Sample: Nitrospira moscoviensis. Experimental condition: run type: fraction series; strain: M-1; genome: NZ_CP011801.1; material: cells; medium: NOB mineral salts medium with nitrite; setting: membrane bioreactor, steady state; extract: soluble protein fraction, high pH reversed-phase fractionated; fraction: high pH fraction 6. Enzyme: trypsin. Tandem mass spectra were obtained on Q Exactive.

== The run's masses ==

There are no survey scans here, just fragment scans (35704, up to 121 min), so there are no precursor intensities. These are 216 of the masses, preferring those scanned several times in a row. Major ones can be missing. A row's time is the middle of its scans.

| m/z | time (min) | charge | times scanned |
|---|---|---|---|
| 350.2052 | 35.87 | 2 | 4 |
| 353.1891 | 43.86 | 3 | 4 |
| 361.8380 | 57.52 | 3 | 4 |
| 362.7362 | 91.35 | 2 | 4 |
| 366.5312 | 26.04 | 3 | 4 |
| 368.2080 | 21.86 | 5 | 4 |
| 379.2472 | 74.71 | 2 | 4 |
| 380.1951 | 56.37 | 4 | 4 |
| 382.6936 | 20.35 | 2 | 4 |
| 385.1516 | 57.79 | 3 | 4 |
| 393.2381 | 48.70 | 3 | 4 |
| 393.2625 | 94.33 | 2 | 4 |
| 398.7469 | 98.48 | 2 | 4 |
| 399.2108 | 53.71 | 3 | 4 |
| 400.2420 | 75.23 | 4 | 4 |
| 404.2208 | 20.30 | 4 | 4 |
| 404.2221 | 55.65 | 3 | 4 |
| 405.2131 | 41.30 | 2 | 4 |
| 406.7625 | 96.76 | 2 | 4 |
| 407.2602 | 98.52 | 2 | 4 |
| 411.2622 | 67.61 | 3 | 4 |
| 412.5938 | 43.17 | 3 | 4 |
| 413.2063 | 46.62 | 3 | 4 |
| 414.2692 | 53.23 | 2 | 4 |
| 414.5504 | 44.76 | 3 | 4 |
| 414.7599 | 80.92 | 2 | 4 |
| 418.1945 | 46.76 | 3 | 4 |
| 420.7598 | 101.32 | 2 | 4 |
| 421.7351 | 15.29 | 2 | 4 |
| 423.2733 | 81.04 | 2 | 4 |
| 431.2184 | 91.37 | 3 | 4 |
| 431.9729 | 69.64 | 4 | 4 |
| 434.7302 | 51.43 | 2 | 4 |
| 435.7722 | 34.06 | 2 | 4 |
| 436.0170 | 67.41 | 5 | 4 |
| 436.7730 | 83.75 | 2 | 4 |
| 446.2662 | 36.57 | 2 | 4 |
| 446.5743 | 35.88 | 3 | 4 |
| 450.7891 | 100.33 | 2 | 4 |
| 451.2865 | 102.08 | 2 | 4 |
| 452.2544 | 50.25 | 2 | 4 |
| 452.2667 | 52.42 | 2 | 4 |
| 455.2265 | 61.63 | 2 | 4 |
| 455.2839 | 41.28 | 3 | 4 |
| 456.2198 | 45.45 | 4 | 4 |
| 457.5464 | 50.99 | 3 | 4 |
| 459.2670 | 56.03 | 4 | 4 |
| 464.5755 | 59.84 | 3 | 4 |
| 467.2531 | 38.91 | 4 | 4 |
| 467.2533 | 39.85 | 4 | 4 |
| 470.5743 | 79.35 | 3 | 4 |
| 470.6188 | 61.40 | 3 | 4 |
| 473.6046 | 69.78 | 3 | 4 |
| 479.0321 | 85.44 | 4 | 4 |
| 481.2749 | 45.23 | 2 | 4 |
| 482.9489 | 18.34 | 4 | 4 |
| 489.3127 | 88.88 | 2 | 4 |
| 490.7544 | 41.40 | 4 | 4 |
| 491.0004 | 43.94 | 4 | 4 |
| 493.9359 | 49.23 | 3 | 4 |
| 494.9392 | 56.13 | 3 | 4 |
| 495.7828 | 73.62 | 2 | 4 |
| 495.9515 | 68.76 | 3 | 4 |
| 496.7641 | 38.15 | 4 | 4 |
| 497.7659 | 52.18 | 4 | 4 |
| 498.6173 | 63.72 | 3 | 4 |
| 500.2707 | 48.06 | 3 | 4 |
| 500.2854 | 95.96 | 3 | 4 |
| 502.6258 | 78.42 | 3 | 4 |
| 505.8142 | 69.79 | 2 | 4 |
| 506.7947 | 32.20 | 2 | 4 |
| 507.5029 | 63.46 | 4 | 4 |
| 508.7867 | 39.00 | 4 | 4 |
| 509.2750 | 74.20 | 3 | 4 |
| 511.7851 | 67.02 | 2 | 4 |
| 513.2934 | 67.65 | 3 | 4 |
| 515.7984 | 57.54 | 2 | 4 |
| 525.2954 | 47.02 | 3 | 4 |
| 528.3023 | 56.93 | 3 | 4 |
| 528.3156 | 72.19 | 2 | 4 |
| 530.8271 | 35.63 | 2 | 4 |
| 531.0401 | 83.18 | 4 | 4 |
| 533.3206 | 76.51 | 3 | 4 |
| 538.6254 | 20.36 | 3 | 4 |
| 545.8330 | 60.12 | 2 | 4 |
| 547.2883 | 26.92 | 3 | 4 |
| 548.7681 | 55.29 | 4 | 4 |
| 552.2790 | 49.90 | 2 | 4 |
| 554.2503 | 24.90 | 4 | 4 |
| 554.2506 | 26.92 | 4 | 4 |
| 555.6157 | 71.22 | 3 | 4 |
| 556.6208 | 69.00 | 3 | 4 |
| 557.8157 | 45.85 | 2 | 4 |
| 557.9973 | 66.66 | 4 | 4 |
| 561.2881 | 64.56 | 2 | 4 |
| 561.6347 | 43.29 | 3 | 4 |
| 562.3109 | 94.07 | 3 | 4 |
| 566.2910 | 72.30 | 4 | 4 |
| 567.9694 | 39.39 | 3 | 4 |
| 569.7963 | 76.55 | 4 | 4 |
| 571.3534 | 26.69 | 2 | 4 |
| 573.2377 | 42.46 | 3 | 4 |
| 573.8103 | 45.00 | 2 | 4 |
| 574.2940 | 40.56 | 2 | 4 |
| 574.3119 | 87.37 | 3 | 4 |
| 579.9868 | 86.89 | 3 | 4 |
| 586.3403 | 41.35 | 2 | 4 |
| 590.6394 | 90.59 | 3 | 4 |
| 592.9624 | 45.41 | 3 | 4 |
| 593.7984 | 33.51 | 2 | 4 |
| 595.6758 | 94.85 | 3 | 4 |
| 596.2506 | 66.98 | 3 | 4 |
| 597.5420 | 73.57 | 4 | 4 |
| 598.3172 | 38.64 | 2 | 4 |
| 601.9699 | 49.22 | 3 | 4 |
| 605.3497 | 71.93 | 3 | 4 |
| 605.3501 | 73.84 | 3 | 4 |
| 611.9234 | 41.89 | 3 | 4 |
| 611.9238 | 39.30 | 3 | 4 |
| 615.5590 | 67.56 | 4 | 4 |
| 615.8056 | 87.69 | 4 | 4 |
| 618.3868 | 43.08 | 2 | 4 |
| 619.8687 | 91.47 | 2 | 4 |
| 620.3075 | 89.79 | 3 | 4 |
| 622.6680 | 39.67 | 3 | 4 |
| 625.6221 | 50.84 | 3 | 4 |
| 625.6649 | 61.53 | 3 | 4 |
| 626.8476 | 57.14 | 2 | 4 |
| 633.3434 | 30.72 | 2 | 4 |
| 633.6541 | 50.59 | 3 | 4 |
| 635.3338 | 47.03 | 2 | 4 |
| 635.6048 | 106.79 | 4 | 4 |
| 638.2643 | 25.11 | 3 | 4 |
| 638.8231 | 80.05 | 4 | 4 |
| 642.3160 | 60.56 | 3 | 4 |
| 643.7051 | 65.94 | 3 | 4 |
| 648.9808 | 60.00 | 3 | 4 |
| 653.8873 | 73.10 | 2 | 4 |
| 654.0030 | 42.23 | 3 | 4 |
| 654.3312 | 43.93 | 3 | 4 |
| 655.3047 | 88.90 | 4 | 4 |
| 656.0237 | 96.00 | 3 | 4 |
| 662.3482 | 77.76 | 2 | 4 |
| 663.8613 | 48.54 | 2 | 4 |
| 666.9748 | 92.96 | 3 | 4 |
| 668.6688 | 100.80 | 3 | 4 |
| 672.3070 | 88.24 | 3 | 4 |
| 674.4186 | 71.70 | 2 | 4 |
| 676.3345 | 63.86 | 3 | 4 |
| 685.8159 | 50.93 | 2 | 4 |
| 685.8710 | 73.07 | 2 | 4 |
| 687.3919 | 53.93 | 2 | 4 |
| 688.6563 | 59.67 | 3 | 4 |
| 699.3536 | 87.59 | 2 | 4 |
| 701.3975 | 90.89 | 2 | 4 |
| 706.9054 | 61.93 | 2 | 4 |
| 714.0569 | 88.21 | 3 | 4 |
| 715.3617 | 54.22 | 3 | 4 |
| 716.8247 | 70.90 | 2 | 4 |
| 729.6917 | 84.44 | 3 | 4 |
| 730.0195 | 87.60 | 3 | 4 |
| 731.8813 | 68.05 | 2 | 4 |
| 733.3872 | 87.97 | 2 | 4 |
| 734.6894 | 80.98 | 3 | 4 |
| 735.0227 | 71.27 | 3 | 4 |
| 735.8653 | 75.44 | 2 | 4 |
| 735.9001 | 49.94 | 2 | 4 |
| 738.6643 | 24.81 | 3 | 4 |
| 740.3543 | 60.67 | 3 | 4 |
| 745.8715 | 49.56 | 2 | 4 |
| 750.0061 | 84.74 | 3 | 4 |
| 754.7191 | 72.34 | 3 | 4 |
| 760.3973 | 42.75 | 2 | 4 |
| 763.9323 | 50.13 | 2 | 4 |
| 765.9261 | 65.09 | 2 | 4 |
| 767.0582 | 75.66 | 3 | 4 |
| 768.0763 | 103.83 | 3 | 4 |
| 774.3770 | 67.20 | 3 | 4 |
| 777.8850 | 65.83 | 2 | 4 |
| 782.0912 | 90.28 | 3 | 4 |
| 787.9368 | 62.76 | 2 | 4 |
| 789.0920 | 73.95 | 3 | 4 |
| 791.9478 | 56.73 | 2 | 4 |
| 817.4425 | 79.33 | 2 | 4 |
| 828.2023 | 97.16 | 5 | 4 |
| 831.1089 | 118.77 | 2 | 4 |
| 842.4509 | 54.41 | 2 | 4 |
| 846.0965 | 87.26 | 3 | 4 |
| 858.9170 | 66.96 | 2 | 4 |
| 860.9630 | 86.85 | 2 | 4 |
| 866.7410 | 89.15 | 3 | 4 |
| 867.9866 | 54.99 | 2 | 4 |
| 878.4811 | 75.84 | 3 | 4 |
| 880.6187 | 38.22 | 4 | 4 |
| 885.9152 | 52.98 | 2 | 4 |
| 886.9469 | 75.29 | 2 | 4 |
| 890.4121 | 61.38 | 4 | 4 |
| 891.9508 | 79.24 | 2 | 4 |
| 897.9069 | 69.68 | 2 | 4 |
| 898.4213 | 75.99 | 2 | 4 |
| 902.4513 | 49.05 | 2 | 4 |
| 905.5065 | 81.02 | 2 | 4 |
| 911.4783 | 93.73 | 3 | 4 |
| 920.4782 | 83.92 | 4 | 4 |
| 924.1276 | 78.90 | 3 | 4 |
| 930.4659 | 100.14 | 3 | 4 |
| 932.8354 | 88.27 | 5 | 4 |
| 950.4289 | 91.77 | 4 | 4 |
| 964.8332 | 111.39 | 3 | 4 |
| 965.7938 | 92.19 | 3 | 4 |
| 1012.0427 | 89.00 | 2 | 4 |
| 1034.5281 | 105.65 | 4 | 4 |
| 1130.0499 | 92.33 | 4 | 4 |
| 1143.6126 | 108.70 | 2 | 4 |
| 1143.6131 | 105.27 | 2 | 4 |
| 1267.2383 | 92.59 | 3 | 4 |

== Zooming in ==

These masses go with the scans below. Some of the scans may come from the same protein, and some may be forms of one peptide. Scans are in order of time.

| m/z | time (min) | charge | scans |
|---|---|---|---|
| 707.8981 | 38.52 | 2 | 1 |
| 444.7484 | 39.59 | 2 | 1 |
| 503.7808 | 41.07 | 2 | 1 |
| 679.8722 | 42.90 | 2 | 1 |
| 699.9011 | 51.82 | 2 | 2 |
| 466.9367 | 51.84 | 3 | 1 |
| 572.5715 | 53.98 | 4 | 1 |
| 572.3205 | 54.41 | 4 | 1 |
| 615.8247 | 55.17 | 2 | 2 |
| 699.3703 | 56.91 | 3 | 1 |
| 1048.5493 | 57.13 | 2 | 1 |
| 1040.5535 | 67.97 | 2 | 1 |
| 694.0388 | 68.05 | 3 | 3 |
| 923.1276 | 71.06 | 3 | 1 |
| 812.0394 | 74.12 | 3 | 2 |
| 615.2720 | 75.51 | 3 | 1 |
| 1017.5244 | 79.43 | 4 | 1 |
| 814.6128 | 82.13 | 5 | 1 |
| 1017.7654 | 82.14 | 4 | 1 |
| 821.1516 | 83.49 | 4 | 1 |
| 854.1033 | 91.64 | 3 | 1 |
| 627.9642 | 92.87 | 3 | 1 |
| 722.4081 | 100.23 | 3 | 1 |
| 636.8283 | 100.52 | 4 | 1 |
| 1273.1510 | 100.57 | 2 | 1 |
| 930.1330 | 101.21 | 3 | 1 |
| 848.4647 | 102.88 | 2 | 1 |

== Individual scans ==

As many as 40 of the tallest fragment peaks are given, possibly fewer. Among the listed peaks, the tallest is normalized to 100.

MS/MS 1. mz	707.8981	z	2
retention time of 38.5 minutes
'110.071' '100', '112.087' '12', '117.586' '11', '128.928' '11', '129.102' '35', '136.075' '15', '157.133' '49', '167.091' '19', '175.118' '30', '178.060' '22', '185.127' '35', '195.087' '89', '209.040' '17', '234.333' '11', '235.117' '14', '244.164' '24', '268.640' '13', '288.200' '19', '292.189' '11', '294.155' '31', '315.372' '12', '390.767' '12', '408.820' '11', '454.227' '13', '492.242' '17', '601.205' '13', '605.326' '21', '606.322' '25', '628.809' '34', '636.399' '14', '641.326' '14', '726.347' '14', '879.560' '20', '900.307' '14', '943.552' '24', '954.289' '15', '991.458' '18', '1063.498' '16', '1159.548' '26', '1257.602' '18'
Fragment matches: y(1)-18 (129.102), a(2) (157.133), b(2) (185.127), y(2) (244.164), b(5)-18 (454.227), y(4) (492.242), y(5) (605.326), y(8)-64 (879.560), y(8) (943.552)
Peptide call: ALTGEPLKITM(+15.99)PK
Certainty: very likely
Also possible: nothing close
From: Methylamine utilization protein MauG (ccA1, A0A0K2G8U7)

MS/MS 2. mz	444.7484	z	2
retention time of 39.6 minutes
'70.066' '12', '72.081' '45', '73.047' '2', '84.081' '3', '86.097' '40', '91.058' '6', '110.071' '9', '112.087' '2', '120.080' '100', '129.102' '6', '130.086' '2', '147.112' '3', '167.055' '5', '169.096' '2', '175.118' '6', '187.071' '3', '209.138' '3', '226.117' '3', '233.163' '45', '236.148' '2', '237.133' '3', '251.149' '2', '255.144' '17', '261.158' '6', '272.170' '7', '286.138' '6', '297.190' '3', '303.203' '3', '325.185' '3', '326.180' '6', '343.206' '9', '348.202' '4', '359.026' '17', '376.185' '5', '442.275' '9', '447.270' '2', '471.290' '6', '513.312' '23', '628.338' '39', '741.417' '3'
Fragment matches: imm P (70.066), imm V (72.081), imm L/I (86.097), imm R-17 (112.087), imm F (120.080), internal AP (169.096), y(1) (175.118), internal DA (187.071), a(2) (233.163), y(2)-17 (255.144), b(2) (261.158), y(2) (272.170), internal DAV (286.138), y(3)-17 (326.180), y(3) (343.206), b(3) (376.185), y(4) (442.275), y(5) (513.312), y(6) (628.338), y(7) (741.417)
Peptide call: FLDAVAPR
Certainty: near certain
Also possible: nothing close
From: Geranylgeranyl pyrophosphate synthase, chloroplastic (GGPS, A0A0K2G8U0)

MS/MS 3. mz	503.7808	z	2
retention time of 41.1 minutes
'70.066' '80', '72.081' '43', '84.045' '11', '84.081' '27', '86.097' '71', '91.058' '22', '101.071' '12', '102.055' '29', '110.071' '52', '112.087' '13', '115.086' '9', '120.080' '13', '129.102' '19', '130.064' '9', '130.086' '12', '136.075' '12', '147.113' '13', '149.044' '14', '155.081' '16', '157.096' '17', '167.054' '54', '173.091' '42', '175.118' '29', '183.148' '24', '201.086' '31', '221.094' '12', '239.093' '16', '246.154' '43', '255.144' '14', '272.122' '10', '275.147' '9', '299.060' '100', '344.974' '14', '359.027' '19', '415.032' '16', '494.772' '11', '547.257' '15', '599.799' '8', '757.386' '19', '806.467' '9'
Fragment matches: imm V (72.081), imm E-18 (84.045), imm K-17 (84.081), imm L/I (86.097), imm Q (101.071), imm E (102.055), imm F (120.080), y(1)-18 (129.102), y(1)-17 (130.086), y(1) (147.113), a(2) (173.091), b(2) (201.086), b(3) (272.122), parent-18(2+) (494.772), y(7) (806.467)
Peptide call: AEAVQTFLK
Certainty: very likely
Also possible: nothing close
From: Proteasome subunit alpha (prcA, A0A0K2GH61)

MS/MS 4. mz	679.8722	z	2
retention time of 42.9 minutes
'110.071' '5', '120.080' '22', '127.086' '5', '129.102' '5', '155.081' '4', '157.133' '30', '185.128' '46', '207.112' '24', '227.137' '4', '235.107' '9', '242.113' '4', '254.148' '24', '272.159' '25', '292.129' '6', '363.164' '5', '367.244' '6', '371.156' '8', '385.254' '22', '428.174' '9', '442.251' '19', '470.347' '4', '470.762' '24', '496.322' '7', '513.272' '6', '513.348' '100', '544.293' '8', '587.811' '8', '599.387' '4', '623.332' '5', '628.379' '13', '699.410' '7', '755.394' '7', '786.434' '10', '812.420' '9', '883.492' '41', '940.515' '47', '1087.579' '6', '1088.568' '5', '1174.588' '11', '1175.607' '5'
Fragment matches: imm F (120.080), internal GP-28 (127.086), y(1)-18 (129.102), internal GP (155.081), a(2) (157.133), b(2) (185.128), internal SF-28 (207.112), internal SF (235.107), internal GPS (242.113), b(3)-18 (254.148), b(3) (272.159), internal SFG (292.129), internal ASFG (363.164), internal PLR (367.244), internal PSAD (371.156), y(8)(2+) (442.251), y(9)(2+) (470.762), y(4)-17 (496.322), y(4) (513.348), y(10)(2+) (544.293), y(11)(2+) (587.811), y(12)(2+) (623.332), y(5) (628.379), y(6) (699.410), y(7) (786.434), y(8) (883.492), y(9) (940.515), y(10) (1087.579)
Peptide call: LASFGPSADPLRK
Certainty: near certain
Also possible: nothing close
From: Geranylgeranyl pyrophosphate synthase, chloroplastic (GGPS, A0A0K2G8U0)

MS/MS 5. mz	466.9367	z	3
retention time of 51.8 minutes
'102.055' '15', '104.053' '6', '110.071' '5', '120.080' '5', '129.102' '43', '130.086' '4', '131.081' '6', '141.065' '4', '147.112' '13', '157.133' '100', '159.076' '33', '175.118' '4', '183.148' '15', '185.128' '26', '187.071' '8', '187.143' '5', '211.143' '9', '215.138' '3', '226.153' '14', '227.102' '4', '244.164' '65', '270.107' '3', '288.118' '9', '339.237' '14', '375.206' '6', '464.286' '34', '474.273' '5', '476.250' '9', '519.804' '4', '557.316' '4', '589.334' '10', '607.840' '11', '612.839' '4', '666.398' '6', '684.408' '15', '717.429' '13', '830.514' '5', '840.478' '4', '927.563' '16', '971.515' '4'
Against scan 1, the neutral mass is about 15.99 Da lighter. Shared peaks include scan 1's b(2) and y(2). Shifted by that mass: that scan's y(4) to 476.250, y(5) to 589.334, y(8) to 927.563.
Fragment matches: imm E (102.055), imm M (104.053), y(1)-18 (129.102), y(1)-17 (130.086), internal TG-28 (131.081), internal TG-18 (141.065), y(1) (147.112), a(2) (157.133), internal TG (159.076), internal PL-28 (183.148), b(2) (185.128), internal GE (187.071), internal LT-28 (187.143), internal PL (211.143), internal LT (215.138), y(2)-18 (226.153), internal EP (227.102), y(2) (244.164), internal TGE-18 (270.107), internal TGE (288.118), internal PLK (339.237), y(3) (375.206), y(8)(2+) (464.286), internal KITM (474.273), y(4) (476.250), y(9)-18(2+) (519.804), y(10)(2+) (557.316), y(5) (589.334), y(11)(2+) (607.840), internal PLKITM (684.408), y(6) (717.429), y(7) (830.514), y(8) (927.563)
Peptide call: ALTGEPLKITMPK
Certainty: near certain
Also possible: nothing close
From: Methylamine utilization protein MauG (ccA1, A0A0K2G8U7)

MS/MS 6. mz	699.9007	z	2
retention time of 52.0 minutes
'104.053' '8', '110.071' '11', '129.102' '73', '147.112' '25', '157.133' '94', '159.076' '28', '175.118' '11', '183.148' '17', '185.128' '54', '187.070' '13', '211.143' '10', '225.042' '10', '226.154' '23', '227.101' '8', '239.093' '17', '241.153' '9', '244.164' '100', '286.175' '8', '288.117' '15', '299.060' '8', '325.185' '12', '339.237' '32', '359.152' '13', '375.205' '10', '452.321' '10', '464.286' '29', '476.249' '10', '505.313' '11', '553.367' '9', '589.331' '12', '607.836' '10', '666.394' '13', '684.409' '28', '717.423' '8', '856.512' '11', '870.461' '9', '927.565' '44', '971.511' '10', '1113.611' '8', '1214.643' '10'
The same neutral mass as scan 5, at another charge and at about the same time. The peaks in common include scan 5's y(2), y(3), y(4), y(5), y(6), y(8), y(8)(2+) and y(11)(2+).
Fragment matches: imm M (104.053), y(1)-18 (129.102), y(1) (147.112), a(2) (157.133), internal TG (159.076), internal PL-28 (183.148), b(2) (185.128), internal GE (187.070), internal PL (211.143), y(2)-18 (226.154), internal EP (227.101), y(2) (244.164), b(3) (286.175), internal TGE (288.117), b(4)-18 (325.185), internal PLK (339.237), y(3) (375.205), internal PLKI (452.321), y(8)(2+) (464.286), y(4) (476.249), internal PLKIT (553.367), y(5) (589.331), y(11)(2+) (607.836), internal PLKITM (684.409), y(6) (717.423), y(8) (927.565)
Peptide call: ALTGEPLKITMPK
Certainty: near certain
Also possible: nothing close
From: Methylamine utilization protein MauG (ccA1, A0A0K2G8U7)

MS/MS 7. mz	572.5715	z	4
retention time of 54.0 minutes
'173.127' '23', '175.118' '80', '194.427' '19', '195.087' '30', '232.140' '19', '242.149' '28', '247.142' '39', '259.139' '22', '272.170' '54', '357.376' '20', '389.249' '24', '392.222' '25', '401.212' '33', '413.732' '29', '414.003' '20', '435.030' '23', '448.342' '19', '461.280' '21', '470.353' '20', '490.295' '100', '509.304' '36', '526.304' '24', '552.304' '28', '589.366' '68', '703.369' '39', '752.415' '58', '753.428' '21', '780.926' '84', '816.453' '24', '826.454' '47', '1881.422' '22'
Fragment matches: y(1) (175.118), internal GH (195.087), y(2)-17 (259.139), y(3) (389.249), y(7)(2+) (392.222), b(8)(2+) (461.280), y(4) (490.295), y(5) (589.366), b(13)(2+) (752.415), b(14)(2+) (780.926)
Peptide call: RPVLEGLRQPLEDGHVTLTR via the M+1 peak
Certainty: very likely
Also possible: nothing close
From: AAA+ ATPase domain-containing protein (NITMOv2_2237, A0A0K2GCH9)

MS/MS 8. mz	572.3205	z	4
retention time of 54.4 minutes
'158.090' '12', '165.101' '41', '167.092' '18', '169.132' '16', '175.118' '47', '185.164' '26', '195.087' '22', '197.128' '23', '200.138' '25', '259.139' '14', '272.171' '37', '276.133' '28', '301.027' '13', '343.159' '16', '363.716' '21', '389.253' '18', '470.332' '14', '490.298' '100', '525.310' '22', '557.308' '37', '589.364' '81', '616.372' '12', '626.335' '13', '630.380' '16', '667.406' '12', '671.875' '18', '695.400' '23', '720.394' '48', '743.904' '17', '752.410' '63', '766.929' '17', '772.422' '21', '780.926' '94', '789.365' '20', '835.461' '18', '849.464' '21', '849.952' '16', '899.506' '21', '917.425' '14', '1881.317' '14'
Fragment matches: y(1)-17 (158.090), internal GH-28 (167.092), internal PV-28 (169.132), y(1) (175.118), internal GH (195.087), internal PV (197.128), y(2)-17 (259.139), y(6)(2+) (363.716), y(3) (389.253), y(4) (490.298), b(9)(2+) (525.310), y(5) (589.364), b(11)(2+) (630.380), b(13)-17(2+) (743.904), b(13)(2+) (752.410), b(14)-17(2+) (772.422), b(14)(2+) (780.926), b(15)(2+) (849.464)
Peptide call: RPVLEGLRQPLEDGHVTLTR
Certainty: very likely
Also possible: nothing close
From: AAA+ ATPase domain-containing protein (NITMOv2_2237, A0A0K2GCH9)

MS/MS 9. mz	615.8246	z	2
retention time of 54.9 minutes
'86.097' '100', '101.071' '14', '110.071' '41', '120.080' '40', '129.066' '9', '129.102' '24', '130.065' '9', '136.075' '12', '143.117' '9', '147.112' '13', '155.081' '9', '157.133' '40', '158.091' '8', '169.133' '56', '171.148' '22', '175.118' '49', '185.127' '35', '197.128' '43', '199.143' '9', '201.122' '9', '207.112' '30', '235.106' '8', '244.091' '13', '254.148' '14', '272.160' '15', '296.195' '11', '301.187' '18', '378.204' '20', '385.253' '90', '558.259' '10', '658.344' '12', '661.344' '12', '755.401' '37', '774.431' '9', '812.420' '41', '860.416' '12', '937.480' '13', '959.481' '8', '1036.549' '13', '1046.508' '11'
Compared with scan 4, this peptide measures about 128.10 Da lighter. Shared peaks include scan 4's b(2) and b(3). Moved by the same mass, divided by the ion's charge: that scan's y(4) to 385.253 (y(3) here), y(7) to 658.344 (y(6) here), y(8) to 755.401 (y(7) here), y(8)(2+) to 378.204 (y(7)(2+) here), y(9) to 812.420 (y(8) here).
Fragment matches: imm L/I (86.097), imm F (120.080), internal GP (155.081), a(2) (157.133), y(1)-17 (158.091), y(1) (175.118), b(2) (185.127), internal SF-28 (207.112), internal SF (235.106), b(3)-18 (254.148), b(3) (272.160), y(7)(2+) (378.204), y(3) (385.253), y(6) (658.344), y(7) (755.401), y(8) (812.420), y(9) (959.481), y(10) (1046.508)
Peptide call: LASFGPSADPLR
Certainty: near certain
Also possible: nothing close
From: Geranylgeranyl pyrophosphate synthase, chloroplastic (GGPS, A0A0K2G8U0)

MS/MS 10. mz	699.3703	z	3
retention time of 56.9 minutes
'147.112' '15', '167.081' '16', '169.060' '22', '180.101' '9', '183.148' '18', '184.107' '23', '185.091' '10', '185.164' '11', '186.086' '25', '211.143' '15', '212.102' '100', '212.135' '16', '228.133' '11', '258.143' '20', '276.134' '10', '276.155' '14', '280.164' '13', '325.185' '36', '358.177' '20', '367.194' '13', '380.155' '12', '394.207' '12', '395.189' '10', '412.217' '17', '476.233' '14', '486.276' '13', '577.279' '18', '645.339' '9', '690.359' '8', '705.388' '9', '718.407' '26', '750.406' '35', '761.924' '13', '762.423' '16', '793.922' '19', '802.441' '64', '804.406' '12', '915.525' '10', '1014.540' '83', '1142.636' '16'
Fragment matches: y(1) (147.112), internal SP-18 (167.081), b(2)-17 (169.060), internal PL-28 (183.148), internal NP-28 (184.107), internal SP (185.091), b(2) (186.086), internal PL (211.143), internal NP (212.102), internal NL (228.133), y(2)-18 (258.143), internal M(+15.99)K (276.134), y(2) (276.155), internal PNL (325.185), internal PLM(+15.99) (358.177), b(4)-17 (380.155), internal PNLS (412.217), y(4) (476.233), y(5) (577.279), y(11)(2+) (645.339), y(6) (690.359), y(13)-64(2+) (718.407), y(13)(2+) (750.406), y(14)-64(2+) (761.924), y(14)-64(2+) isotope (762.423), y(14)(2+) (793.922), y(7) (804.406), y(9) (1014.540), y(10) (1142.636)
Peptide call: ANPNLSPLM(+15.99)KPLNLTAEEK
Certainty: near certain
Also possible: nothing close
From: Methylamine utilization protein MauG (ccA1, A0A0K2G8U7)

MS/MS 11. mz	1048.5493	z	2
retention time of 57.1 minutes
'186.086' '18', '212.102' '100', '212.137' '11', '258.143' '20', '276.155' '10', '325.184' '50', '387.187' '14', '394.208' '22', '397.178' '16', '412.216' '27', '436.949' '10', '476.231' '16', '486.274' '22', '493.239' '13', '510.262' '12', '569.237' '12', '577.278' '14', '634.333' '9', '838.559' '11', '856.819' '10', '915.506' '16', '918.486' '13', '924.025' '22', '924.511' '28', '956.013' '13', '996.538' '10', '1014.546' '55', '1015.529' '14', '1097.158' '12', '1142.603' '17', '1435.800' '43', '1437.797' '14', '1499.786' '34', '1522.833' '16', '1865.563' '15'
Same neutral mass as scan 10, in a different charge state and at about the same time. Shared peaks include scan 10's b(2), y(2), y(4), y(5) and y(9).
Fragment matches: b(2) (186.086), y(2)-18 (258.143), y(2) (276.155), internal PNL (325.184), y(3)-18 (387.187), b(4) (397.178), internal PNLS (412.216), y(4) (476.231), internal PLM(+15.99)K (486.274), b(5)-17 (493.239), b(5) (510.262), y(5) (577.278), y(17)(2+) (956.013), y(9)-18 (996.538), y(9) (1014.546), y(13)-64 (1435.800), y(13) (1499.786), y(14)-64 (1522.833)
Peptide call: ANPNLSPLM(+15.99)KPLNLTAEEK
Certainty: very likely
Also possible: nothing close
From: Methylamine utilization protein MauG (ccA1, A0A0K2G8U7)

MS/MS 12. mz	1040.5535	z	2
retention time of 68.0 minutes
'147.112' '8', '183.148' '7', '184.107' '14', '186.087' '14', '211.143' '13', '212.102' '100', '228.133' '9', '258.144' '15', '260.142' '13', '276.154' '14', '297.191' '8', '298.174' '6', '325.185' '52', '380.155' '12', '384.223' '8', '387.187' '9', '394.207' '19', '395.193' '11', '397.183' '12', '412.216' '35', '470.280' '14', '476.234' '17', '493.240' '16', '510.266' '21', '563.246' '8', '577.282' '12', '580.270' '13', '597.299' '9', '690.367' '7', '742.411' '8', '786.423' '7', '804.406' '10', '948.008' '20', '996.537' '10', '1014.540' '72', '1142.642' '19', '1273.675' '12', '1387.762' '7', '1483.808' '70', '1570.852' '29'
Against scan 11, this peptide measures about 15.99 Da lighter. Shared peaks include that scan's b(2), b(4), b(5), y(2), y(4), y(5) and y(9). Moved by the same mass, divided by the ion's charge: scan 11's y(13) to 1483.808, y(17)(2+) to 948.008.
Fragment matches: y(1) (147.112), internal PL-28 (183.148), internal NP-28 (184.107), b(2) (186.087), internal PL (211.143), internal NP (212.102), internal NL (228.133), y(2)-18 (258.144), internal MK (260.142), y(2) (276.154), internal LSP (298.174), internal PNL (325.185), b(4)-17 (380.155), y(3)-18 (387.187), b(4) (397.183), internal PNLS (412.216), internal PLMK (470.280), y(4) (476.234), b(5)-17 (493.240), b(5) (510.266), y(5) (577.282), b(6)-17 (580.270), b(6) (597.299), y(6) (690.367), y(13)(2+) (742.411), y(7) (804.406), y(17)(2+) (948.008), y(9)-18 (996.537), y(9) (1014.540), y(10) (1142.642), y(11) (1273.675), y(13) (1483.808), y(14) (1570.852)
Peptide call: ANPNLSPLMKPLNLTAEEK
Certainty: near certain
Also possible: nothing close
From: Methylamine utilization protein MauG (ccA1, A0A0K2G8U7)

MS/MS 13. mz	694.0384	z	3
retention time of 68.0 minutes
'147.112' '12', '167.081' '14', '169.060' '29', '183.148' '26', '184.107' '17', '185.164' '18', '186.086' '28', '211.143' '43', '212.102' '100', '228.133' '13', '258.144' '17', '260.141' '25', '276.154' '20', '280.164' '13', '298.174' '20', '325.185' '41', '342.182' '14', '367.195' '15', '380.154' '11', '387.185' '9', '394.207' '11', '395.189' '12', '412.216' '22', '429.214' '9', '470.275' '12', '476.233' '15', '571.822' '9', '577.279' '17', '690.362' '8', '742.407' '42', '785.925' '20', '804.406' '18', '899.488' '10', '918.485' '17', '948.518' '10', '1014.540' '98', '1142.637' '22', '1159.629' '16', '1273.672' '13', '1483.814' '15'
Same neutral mass as scan 12, in a different charge state and at about the same time. Shared peaks include that scan's y(5), y(6), y(7), y(9), y(10), y(11), y(13) and y(13)(2+).
Fragment matches: y(1) (147.112), b(2)-17 (169.060), internal PL-28 (183.148), internal NP-28 (184.107), b(2) (186.086), internal PL (211.143), internal NP (212.102), internal NL (228.133), y(2)-18 (258.144), internal MK (260.141), y(2) (276.154), internal LSP-18 (280.164), internal LSP (298.174), internal PNL (325.185), internal PLM (342.182), b(4)-17 (380.154), y(3)-18 (387.185), internal PNLS (412.216), internal SPLM (429.214), internal PLMK (470.275), y(4) (476.233), y(10)(2+) (571.822), y(5) (577.279), y(6) (690.362), y(13)(2+) (742.407), y(14)(2+) (785.925), y(7) (804.406), y(16)(2+) (899.488), y(9) (1014.540), y(10) (1142.637), y(11) (1273.672), y(13) (1483.814)
Peptide call: ANPNLSPLMKPLNLTAEEK
Certainty: near certain
Also possible: nothing close
From: Methylamine utilization protein MauG (ccA1, A0A0K2G8U7)

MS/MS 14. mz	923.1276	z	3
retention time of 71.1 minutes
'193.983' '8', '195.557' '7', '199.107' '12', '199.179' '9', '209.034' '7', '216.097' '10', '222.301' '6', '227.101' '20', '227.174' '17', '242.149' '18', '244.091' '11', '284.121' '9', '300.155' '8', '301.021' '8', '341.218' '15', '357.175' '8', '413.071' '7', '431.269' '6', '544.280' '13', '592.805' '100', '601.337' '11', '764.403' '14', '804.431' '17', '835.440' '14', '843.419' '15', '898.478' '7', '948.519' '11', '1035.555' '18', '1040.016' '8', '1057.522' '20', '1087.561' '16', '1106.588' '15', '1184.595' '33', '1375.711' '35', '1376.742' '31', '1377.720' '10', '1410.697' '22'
Fragment matches: -
Peptide call: no reliable match
Several fragments fit a peptide of similar m/z: IINEPTAASLAYGLQQR (2+, m/z 922.99): b(2) (227.174), b(3) (341.218), y(6) (764.403), y(7) (835.440), y(9) (1035.555), y(10) (1106.588)

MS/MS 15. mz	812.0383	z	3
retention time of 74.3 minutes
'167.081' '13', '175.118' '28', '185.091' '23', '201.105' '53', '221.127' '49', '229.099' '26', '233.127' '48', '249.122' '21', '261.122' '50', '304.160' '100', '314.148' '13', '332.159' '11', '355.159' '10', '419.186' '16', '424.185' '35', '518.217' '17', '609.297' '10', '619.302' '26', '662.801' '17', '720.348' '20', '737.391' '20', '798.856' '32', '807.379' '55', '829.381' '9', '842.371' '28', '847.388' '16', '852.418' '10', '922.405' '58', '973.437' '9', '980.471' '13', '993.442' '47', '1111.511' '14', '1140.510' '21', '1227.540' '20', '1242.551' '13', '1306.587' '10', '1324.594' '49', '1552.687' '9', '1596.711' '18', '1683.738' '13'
Fragment matches: y(1) (175.118), a(2) (201.105), b(2) (229.099), y(4)-17(2+) (261.122), internal PEQ (355.159), internal PYY (424.185), y(5) (609.297), y(6) (737.391), y(13)(2+) (798.856), y(14)(2+) (842.371), y(7) (852.418), y(16)(2+) (973.437), y(8) (980.471), y(9) (1111.511), y(10) (1242.551), y(13) (1596.711), y(14) (1683.738)
Peptide call: PMPYYVSPEQMMQDKAEYAR
Certainty: very likely
Also possible: nothing close
From: Proteasome subunit alpha (prcA, A0A0K2GH61)
Likely interfering peptide: TFSTGVNGTPM(+15.99)PSFADSTTVDER (3+, m/z 811.70): b(2) (249.122), y(2) (304.160), y(3) (419.186), y(5) (619.302), y(6) (720.348), y(7) (807.379), y(8) (922.405), y(9) (993.442), y(10) (1140.510), y(11) (1227.540), y(12) (1324.594)

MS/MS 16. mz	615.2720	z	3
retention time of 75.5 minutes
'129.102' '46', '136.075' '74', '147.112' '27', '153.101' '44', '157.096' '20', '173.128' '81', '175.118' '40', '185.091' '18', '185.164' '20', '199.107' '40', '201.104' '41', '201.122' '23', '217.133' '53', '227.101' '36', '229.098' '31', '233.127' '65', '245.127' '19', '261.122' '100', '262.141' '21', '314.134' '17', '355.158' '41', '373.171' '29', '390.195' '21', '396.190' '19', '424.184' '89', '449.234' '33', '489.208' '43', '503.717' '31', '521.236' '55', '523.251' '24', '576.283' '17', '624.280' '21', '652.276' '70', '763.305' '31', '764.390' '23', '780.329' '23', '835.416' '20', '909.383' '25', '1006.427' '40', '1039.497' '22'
Against scan 15, the neutral mass is about 590.30 Da lighter. The peaks in common include that scan's b(2). Shifted by that mass, divided by the ion's charge: scan 15's y(13) to 1006.427 (y(8) here), y(13)(2+) to 503.717 (y(8)(2+) here).
Fragment matches: y(1)-18 (129.102), imm Y (136.075), y(1) (147.112), internal SP-28 (157.096), internal SP (185.091), internal PE-28 (199.107), a(2) (201.104), internal PE (227.101), b(2) (229.098), y(4)(2+) (261.122), y(2) (262.141), internal SPE (314.134), internal PEQ (355.158), y(3)-17 (373.171), y(3) (390.195), internal PYY (424.184), b(4) (489.208), y(8)(2+) (503.717), y(4) (521.236), internal PYYV (523.251), a(5) (624.280), b(5) (652.276), y(6)-17 (763.305), y(6) (780.329), y(7) (909.383), y(8) (1006.427)
Peptide call: PMPYYVSPEQMMQDK
Certainty: near certain
Also possible: nothing close
From: Proteasome subunit alpha (prcA, A0A0K2GH61)

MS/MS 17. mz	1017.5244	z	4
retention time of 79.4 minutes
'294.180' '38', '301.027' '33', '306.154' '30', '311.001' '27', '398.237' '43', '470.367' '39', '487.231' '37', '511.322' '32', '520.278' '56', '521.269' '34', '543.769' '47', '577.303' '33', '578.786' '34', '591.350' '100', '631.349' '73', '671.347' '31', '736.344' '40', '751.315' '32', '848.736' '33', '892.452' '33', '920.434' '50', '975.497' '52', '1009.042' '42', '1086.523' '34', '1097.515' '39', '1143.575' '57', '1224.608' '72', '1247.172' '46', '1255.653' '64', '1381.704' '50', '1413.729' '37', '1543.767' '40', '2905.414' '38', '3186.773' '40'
Fragment matches: y(2) (294.180), b(3) (306.154), b(10)(2+) (487.231), y(4) (520.278), b(11)(2+) (543.769), y(6) (736.344), b(11) (1086.523), y(10) (1224.608), y(23)(2+) (1255.653)
Peptide call: APHHSISDAGLVGGGTVPKPGEVSLAHNGVLFLDESPEFK via the M+1 peak
Certainty: toss-up
Also possible: APHHSISDAGLVGGGTVPKPGEVSLAHN(+0.98)GVLFLDESPEFK [long shot]
From: AAA+ ATPase domain-containing protein (NITMOv2_2237, A0A0K2GCH9), if the peptide is right

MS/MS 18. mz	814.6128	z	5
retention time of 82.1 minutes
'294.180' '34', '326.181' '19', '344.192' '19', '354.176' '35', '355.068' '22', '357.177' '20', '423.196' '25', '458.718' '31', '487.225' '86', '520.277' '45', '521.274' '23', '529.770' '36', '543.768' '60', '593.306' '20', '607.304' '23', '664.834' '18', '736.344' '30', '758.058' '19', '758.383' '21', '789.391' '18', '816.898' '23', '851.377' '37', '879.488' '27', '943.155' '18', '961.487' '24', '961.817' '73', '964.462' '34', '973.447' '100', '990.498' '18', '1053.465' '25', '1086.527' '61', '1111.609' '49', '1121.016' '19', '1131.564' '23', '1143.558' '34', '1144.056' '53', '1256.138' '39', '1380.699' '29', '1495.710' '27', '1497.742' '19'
Fragment matches: y(2) (294.180), internal DAGL (357.177), b(8)(2+) (423.196), b(9)(2+) (458.718), b(10)(2+) (487.225), y(4) (520.277), b(11)(2+) (543.768), b(12)(2+) (593.306), y(5) (607.304), y(6) (736.344), y(14)(2+) (816.898), y(7) (851.377), y(28)(3+) (961.487), y(28)(3+) isotope (961.817), y(8) (964.462), b(10) (973.447), b(11) (1086.527), y(21)(2+) (1143.558), y(21)(2+) isotope (1144.056), y(23)(2+) (1256.138), y(12) (1380.699), y(13) (1495.710)
Peptide call: APHHSISDAGLVGGGTVPKPGEVSLAHN(+0.98)GVLFLDESPEFK via the M+2 peak
Certainty: very likely
Also possible: nothing close
From: AAA+ ATPase domain-containing protein (NITMOv2_2237, A0A0K2GCH9)

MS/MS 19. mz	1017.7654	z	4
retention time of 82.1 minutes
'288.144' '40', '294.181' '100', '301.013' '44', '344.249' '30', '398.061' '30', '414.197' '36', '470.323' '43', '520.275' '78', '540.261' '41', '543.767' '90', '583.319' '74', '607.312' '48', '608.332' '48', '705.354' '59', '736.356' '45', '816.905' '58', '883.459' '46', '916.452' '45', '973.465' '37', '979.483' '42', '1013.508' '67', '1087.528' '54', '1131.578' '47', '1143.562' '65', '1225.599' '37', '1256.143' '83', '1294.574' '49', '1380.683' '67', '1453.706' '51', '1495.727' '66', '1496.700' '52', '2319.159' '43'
Fragment matches: b(3)-18 (288.144), y(2) (294.181), b(8)-18(2+) (414.197), y(4) (520.275), b(11)(2+) (543.767), y(5) (607.312), y(6) (736.356), y(14)(2+) (816.905), b(10) (973.465), y(21)(2+) (1143.562), y(23)(2+) (1256.143), y(12) (1380.683), y(13) (1495.727)
Peptide call: APHHSISDAGLVGGGTVPKPGEVSLAHN(+0.98)GVLFLDESPEFK via the M+1 peak
Certainty: very likely
Also possible: nothing close
From: AAA+ ATPase domain-containing protein (NITMOv2_2237, A0A0K2GCH9)

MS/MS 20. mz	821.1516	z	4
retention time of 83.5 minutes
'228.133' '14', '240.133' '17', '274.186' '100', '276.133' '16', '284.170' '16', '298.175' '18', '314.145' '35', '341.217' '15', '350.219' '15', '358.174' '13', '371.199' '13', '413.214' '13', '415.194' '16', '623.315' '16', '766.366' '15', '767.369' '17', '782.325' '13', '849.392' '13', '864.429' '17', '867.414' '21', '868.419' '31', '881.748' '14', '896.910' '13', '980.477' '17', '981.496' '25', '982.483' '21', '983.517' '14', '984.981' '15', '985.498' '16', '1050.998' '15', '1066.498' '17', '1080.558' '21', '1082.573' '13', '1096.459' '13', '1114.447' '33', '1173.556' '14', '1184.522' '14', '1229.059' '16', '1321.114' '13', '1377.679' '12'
Fragment matches: y(2) (274.186), internal IPS (298.175), b(3) (314.145), internal QVL (341.217), y(3)-18 (371.199), b(4) (413.214), y(5) (623.315), y(22)(2+) (1229.059), y(24)(2+) (1321.114), y(25)(2+) (1377.679)
Peptide call: GQQVLIPSPFNGHLLEAARPADDDDYADVR via the M+2 peak
Certainty: toss-up
Also possible: nothing close
From: AAA+ ATPase domain-containing protein (NITMOv2_2237, A0A0K2GCH9), if the peptide is right

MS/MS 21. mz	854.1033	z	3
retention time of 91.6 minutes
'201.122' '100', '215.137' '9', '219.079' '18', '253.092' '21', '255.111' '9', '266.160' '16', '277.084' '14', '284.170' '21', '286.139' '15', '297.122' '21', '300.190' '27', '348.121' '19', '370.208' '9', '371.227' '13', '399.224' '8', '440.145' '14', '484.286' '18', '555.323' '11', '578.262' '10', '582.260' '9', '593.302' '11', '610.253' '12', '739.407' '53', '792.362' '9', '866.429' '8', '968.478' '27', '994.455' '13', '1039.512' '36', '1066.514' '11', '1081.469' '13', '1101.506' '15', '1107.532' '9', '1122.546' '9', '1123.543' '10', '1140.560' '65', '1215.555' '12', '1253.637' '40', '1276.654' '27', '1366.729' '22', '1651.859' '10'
Fragment matches: b(2) (201.122), internal LT (215.137), internal AM(+15.99) (219.079), y(2)-18 (266.160), internal M(+15.99)E (277.084), y(2) (284.170), internal DGL (286.139), b(3) (300.190), internal AM(+15.99)E (348.121), y(7)(2+) (370.208), b(4) (371.227), internal DGLL (399.224), internal M(+15.99)EY (440.145), y(4) (484.286), y(5) (555.323), internal PSASLH (593.302), y(7) (739.407), b(7)-18 (792.362), y(9) (968.478), y(10) (1039.512), y(11)-18 (1122.546), y(11)-17 (1123.543), y(11) (1140.560), y(12) (1253.637), y(13) (1366.729), y(16) (1651.859)
Peptide call: SIVAM(+15.99)EYVDGLLLTADNPSASLHK
Certainty: near certain
Also possible: nothing close
From: Proteasome subunit alpha (prcA, A0A0K2GH61)

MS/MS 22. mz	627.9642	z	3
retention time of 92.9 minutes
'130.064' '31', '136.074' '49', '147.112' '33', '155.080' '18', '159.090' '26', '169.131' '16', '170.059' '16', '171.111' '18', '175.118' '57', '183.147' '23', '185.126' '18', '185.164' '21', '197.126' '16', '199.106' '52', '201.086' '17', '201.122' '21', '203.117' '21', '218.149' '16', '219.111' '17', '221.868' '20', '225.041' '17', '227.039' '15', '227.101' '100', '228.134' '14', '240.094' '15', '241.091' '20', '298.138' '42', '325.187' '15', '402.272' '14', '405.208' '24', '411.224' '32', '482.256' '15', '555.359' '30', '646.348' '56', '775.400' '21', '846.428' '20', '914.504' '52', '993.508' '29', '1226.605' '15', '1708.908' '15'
Fragment matches: imm Y (136.074), y(1) (175.118), internal GAV (228.134), y(3) (405.208), y(6) (646.348), y(7) (775.400), y(8) (846.428)
Peptide call: FMGYYGAVFAEGALTER
Certainty: very likely
Also possible: nothing close
From: 4-carboxymuconolactone decarboxylase (NITMOv2_0039, A0A0K2G6C1)

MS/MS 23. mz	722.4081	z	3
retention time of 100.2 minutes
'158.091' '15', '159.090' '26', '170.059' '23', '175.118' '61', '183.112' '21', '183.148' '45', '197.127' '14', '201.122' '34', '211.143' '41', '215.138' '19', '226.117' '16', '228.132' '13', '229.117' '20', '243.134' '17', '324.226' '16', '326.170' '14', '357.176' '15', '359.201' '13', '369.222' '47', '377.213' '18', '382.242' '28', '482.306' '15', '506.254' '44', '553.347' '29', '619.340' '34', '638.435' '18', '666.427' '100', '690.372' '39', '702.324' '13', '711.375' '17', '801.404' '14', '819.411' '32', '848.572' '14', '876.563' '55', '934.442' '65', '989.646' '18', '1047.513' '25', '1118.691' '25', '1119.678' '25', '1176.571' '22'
Fragment matches: y(1)-17 (158.091), y(1) (175.118), internal IP-28 (183.148), internal LD-28 (201.122), internal IP (211.143), internal LE-28 (215.138), internal LD (229.117), internal LE (243.134), internal LPL (324.226), y(3)-18 (359.201), y(3) (377.213), b(7)(2+) (382.242), y(4) (506.254), b(5) (553.347), y(5) (619.340), a(6) (638.435), b(6) (666.427), y(6) (690.372), y(7)-18 (801.404), y(7) (819.411), a(8) (848.572), b(8) (876.563), y(8) (934.442), b(9) (989.646), b(10) (1118.691), y(10) (1176.571)
Peptide call: RIPSVLPLLELDEAIETTR
Certainty: near certain
Also possible: nothing close
From: AAA+ ATPase domain-containing protein (NITMOv2_2237, A0A0K2GCH9)

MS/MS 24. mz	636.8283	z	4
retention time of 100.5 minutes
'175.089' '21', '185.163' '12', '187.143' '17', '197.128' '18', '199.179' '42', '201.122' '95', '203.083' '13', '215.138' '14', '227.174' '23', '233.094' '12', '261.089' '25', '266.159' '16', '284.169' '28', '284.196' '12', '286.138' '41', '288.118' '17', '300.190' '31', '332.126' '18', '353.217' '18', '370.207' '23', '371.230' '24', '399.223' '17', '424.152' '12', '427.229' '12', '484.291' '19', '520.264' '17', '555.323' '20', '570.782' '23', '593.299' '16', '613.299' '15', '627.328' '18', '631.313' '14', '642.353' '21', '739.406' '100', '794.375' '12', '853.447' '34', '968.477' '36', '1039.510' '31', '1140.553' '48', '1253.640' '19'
Against scan 21, this peptide measures about 16.00 Da lighter. Shared peaks include that scan's y(4), y(5), y(7), y(7)(2+), y(9), y(10), y(11) and y(12).
Fragment matches: internal AM-28 (175.089), internal LT-28 (187.143), internal LT-18 (197.128), internal LL-28 (199.179), b(2) (201.122), internal AM (203.083), internal LT (215.138), internal LL (227.174), internal ME-28 (233.094), internal ME (261.089), y(2)-18 (266.159), y(2) (284.169), internal IVA (284.196), internal DGL (286.138), internal TAD (288.118), b(3) (300.190), internal AME (332.126), b(4)-18 (353.217), y(7)(2+) (370.207), b(4) (371.230), internal DGLL (399.223), internal MEY (424.152), y(8)(2+) (427.229), y(4) (484.291), y(10)(2+) (520.264), y(5) (555.323), y(11)(2+) (570.782), internal PSASLH (593.299), b(6)-18 (613.299), y(12)(2+) (627.328), b(6) (631.313), y(6) (642.353), y(7) (739.406), b(7) (794.375), y(8) (853.447), y(9) (968.477), y(10) (1039.510), y(11) (1140.553), y(12) (1253.640)
Peptide call: SIVAMEYVDGLLLTADNPSASLHK
Certainty: near certain
Also possible: nothing close
From: Proteasome subunit alpha (prcA, A0A0K2GH61)

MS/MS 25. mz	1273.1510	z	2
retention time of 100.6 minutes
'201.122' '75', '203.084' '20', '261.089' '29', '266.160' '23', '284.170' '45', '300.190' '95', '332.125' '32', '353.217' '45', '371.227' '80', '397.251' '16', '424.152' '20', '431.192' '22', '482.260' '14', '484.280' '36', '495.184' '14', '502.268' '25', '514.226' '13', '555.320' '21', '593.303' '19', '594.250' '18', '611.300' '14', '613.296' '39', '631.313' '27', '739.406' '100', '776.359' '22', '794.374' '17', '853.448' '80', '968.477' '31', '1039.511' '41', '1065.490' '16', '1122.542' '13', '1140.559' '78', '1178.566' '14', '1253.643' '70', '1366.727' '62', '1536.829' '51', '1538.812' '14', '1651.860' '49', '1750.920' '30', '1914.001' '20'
Fragment matches: b(2) (201.122), internal AM (203.084), internal ME (261.089), y(2)-18 (266.160), y(2) (284.170), b(3) (300.190), internal AME (332.125), b(4)-18 (353.217), b(4) (371.227), y(3) (397.251), internal MEY (424.152), internal VAME (431.192), y(4) (484.280), b(5) (502.268), y(5) (555.320), internal PSASLH (593.303), b(6)-18 (613.296), b(6) (631.313), y(7) (739.406), b(7)-18 (776.359), b(7) (794.374), y(8) (853.448), y(9) (968.477), y(10) (1039.511), b(10) (1065.490), y(11)-18 (1122.542), y(11) (1140.559), b(11) (1178.566), y(12) (1253.643), y(13) (1366.727), y(15) (1536.829), y(16) (1651.860), y(17) (1750.920), y(18) (1914.001)
Peptide call: SIVAMEYVDGLLLTADNPSASLHK via the M+1 peak
Certainty: near certain
Also possible: nothing close
From: Proteasome subunit alpha (prcA, A0A0K2GH61)

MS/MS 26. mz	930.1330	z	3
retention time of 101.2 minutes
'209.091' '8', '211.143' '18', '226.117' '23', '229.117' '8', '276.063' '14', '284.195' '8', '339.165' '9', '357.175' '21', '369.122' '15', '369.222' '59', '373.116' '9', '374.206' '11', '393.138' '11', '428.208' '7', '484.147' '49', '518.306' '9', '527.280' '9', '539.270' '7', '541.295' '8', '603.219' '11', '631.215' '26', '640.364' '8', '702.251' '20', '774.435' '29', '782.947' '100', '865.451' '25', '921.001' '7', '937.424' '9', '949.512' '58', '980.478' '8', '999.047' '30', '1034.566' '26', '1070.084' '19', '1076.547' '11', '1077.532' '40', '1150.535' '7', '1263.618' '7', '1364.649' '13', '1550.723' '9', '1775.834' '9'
Fragment matches: b(2)-18 (209.091), internal C(+57.02)D (276.063), b(3)-18 (369.122), internal PC(+57.02)D (373.116), b(4)-18 (484.147), y(4) (518.306), b(5)-18 (631.215), b(6)-18 (702.251), y(14)-17(2+) (774.435), y(14)(2+) (782.947), y(16)(2+) (921.001), y(17)(2+) (949.512), y(18)(2+) (999.047), y(19)(2+) (1034.566), y(20)(2+) (1070.084)
Peptide call: EPC(+57.02)DFAAVGFEPPGVINALERPFVR via the M+1 peak
Certainty: very likely
Also possible: nothing close
From: Precorrin-3B C(17)-methyltransferase (NITMOv2_1600, A0A0K2GAY4)

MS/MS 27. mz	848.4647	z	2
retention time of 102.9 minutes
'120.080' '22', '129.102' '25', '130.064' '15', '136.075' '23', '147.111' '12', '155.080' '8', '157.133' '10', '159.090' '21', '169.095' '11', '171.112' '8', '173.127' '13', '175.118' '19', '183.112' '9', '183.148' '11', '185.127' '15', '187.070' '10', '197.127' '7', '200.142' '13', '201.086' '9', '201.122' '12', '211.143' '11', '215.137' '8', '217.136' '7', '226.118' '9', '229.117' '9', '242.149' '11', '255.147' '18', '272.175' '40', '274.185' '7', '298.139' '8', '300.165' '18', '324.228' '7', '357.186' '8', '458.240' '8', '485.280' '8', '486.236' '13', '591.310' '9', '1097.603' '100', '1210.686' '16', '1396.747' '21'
Fragment matches: imm W (159.090), internal PA (169.095), internal LG (171.112), y(1) (175.118), internal IP-28 (183.148), internal GE (187.070), internal AE (201.086), internal IP (211.143), a(2) (272.175), y(2) (274.185), internal PAE (298.139), b(2) (300.165), b(3) (357.186), a(4) (458.240), b(4) (486.236), y(9) (1097.603), y(10) (1210.686), y(12) (1396.747)
Peptide call: WLGEIPAEIWQVVR
Certainty: very likely
Also possible: nothing close
From: Precorrin-3B C(17)-methyltransferase (NITMOv2_1600, A0A0K2GAY4)

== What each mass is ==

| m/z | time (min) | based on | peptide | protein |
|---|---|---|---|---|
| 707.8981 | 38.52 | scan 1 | ALTGEPLKITM(+15.99)PK | ccA1 |
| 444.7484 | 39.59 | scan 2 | FLDAVAPR | GGPS |
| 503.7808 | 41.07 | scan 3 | AEAVQTFLK | prcA |
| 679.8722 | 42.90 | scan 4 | LASFGPSADPLRK | GGPS |
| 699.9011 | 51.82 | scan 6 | ALTGEPLKITMPK | ccA1 |
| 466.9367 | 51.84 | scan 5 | ALTGEPLKITMPK | ccA1 |
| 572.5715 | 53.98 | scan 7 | RPVLEGLRQPLEDGHVTLTR via the M+1 peak | AAA+ ATPase domain-containing protein (A0A0K2GCH9) |
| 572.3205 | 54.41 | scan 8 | RPVLEGLRQPLEDGHVTLTR | AAA+ ATPase domain-containing protein (A0A0K2GCH9) |
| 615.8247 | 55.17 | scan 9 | LASFGPSADPLR | GGPS |
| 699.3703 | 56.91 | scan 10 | ANPNLSPLM(+15.99)KPLNLTAEEK | ccA1 |
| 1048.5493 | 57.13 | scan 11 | ANPNLSPLM(+15.99)KPLNLTAEEK | ccA1 |
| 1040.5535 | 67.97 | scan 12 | ANPNLSPLMKPLNLTAEEK | ccA1 |
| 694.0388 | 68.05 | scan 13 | ANPNLSPLMKPLNLTAEEK | ccA1 |
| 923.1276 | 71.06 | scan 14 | unknown | - |
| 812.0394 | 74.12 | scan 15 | PMPYYVSPEQMMQDKAEYAR | prcA |
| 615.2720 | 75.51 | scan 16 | PMPYYVSPEQMMQDK | prcA |
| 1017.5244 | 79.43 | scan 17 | APHHSISDAGLVGGGTVPKPGEVSLAHNGVLFLDESPEFK via the M+1 peak (only a guess) | AAA+ ATPase domain-containing protein (A0A0K2GCH9), if the peptide is right |
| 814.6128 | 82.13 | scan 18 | APHHSISDAGLVGGGTVPKPGEVSLAHN(+0.98)GVLFLDESPEFK via the M+2 peak | AAA+ ATPase domain-containing protein (A0A0K2GCH9) |
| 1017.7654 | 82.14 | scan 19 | APHHSISDAGLVGGGTVPKPGEVSLAHN(+0.98)GVLFLDESPEFK via the M+1 peak | AAA+ ATPase domain-containing protein (A0A0K2GCH9) |
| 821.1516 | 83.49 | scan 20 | GQQVLIPSPFNGHLLEAARPADDDDYADVR via the M+2 peak (uncertain) | AAA+ ATPase domain-containing protein (A0A0K2GCH9), if the peptide is right |
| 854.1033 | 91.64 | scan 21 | SIVAM(+15.99)EYVDGLLLTADNPSASLHK | prcA |
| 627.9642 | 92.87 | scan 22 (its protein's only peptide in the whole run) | FMGYYGAVFAEGALTER | 4-carboxymuconolactone decarboxylase (A0A0K2G6C1) (rests on one peptide) |
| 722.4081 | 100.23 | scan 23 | RIPSVLPLLELDEAIETTR | AAA+ ATPase domain-containing protein (A0A0K2GCH9) |
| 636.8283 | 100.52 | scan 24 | SIVAMEYVDGLLLTADNPSASLHK | prcA |
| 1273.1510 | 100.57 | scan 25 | SIVAMEYVDGLLLTADNPSASLHK via the M+1 peak | prcA |
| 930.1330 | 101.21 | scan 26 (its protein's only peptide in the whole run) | EPC(+57.02)DFAAVGFEPPGVINALERPFVR via the M+1 peak | Precorrin-3B C(17)-methyltransferase (A0A0K2GAY4) (rests on one peptide) |
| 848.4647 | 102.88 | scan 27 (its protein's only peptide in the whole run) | WLGEIPAEIWQVVR | Precorrin-3B C(17)-methyltransferase (A0A0K2GAY4) (rests on one peptide) |

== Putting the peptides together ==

- Scans 1, 5, 6, 10, 11, 12 and 13: 2 peptides of Methylamine utilization protein MauG (ccA1, A0A0K2G8U7). These scans cover residues 289-307 and 316-328 of its 331 residues.
- Scans 2, 4 and 9: 3 peptides of Geranylgeranyl pyrophosphate synthase, chloroplastic (GGPS, A0A0K2G8U0). These scans cover residues 17-24 and 275-287 of its 297 residues.
- Scans 3, 15, 16, 21, 24 and 25: 4 peptides of Proteasome subunit alpha (prcA, A0A0K2GH61). These scans cover residues 4-23, 31-54 and 160-168 of its 231 residues.
- Scans 7, 8, 18, 19 and 23: 3 peptides of AAA+ ATPase domain-containing protein (NITMOv2_2237, A0A0K2GCH9). These scans cover residues 231-249 and 271-330 of its 509 residues. Scans 17 and 20 may belong here too.
- Scans 26 and 27: 2 peptides of Precorrin-3B C(17)-methyltransferase (NITMOv2_1600, A0A0K2GAY4). These scans cover residues 27-51 and 117-130 of its 137 residues.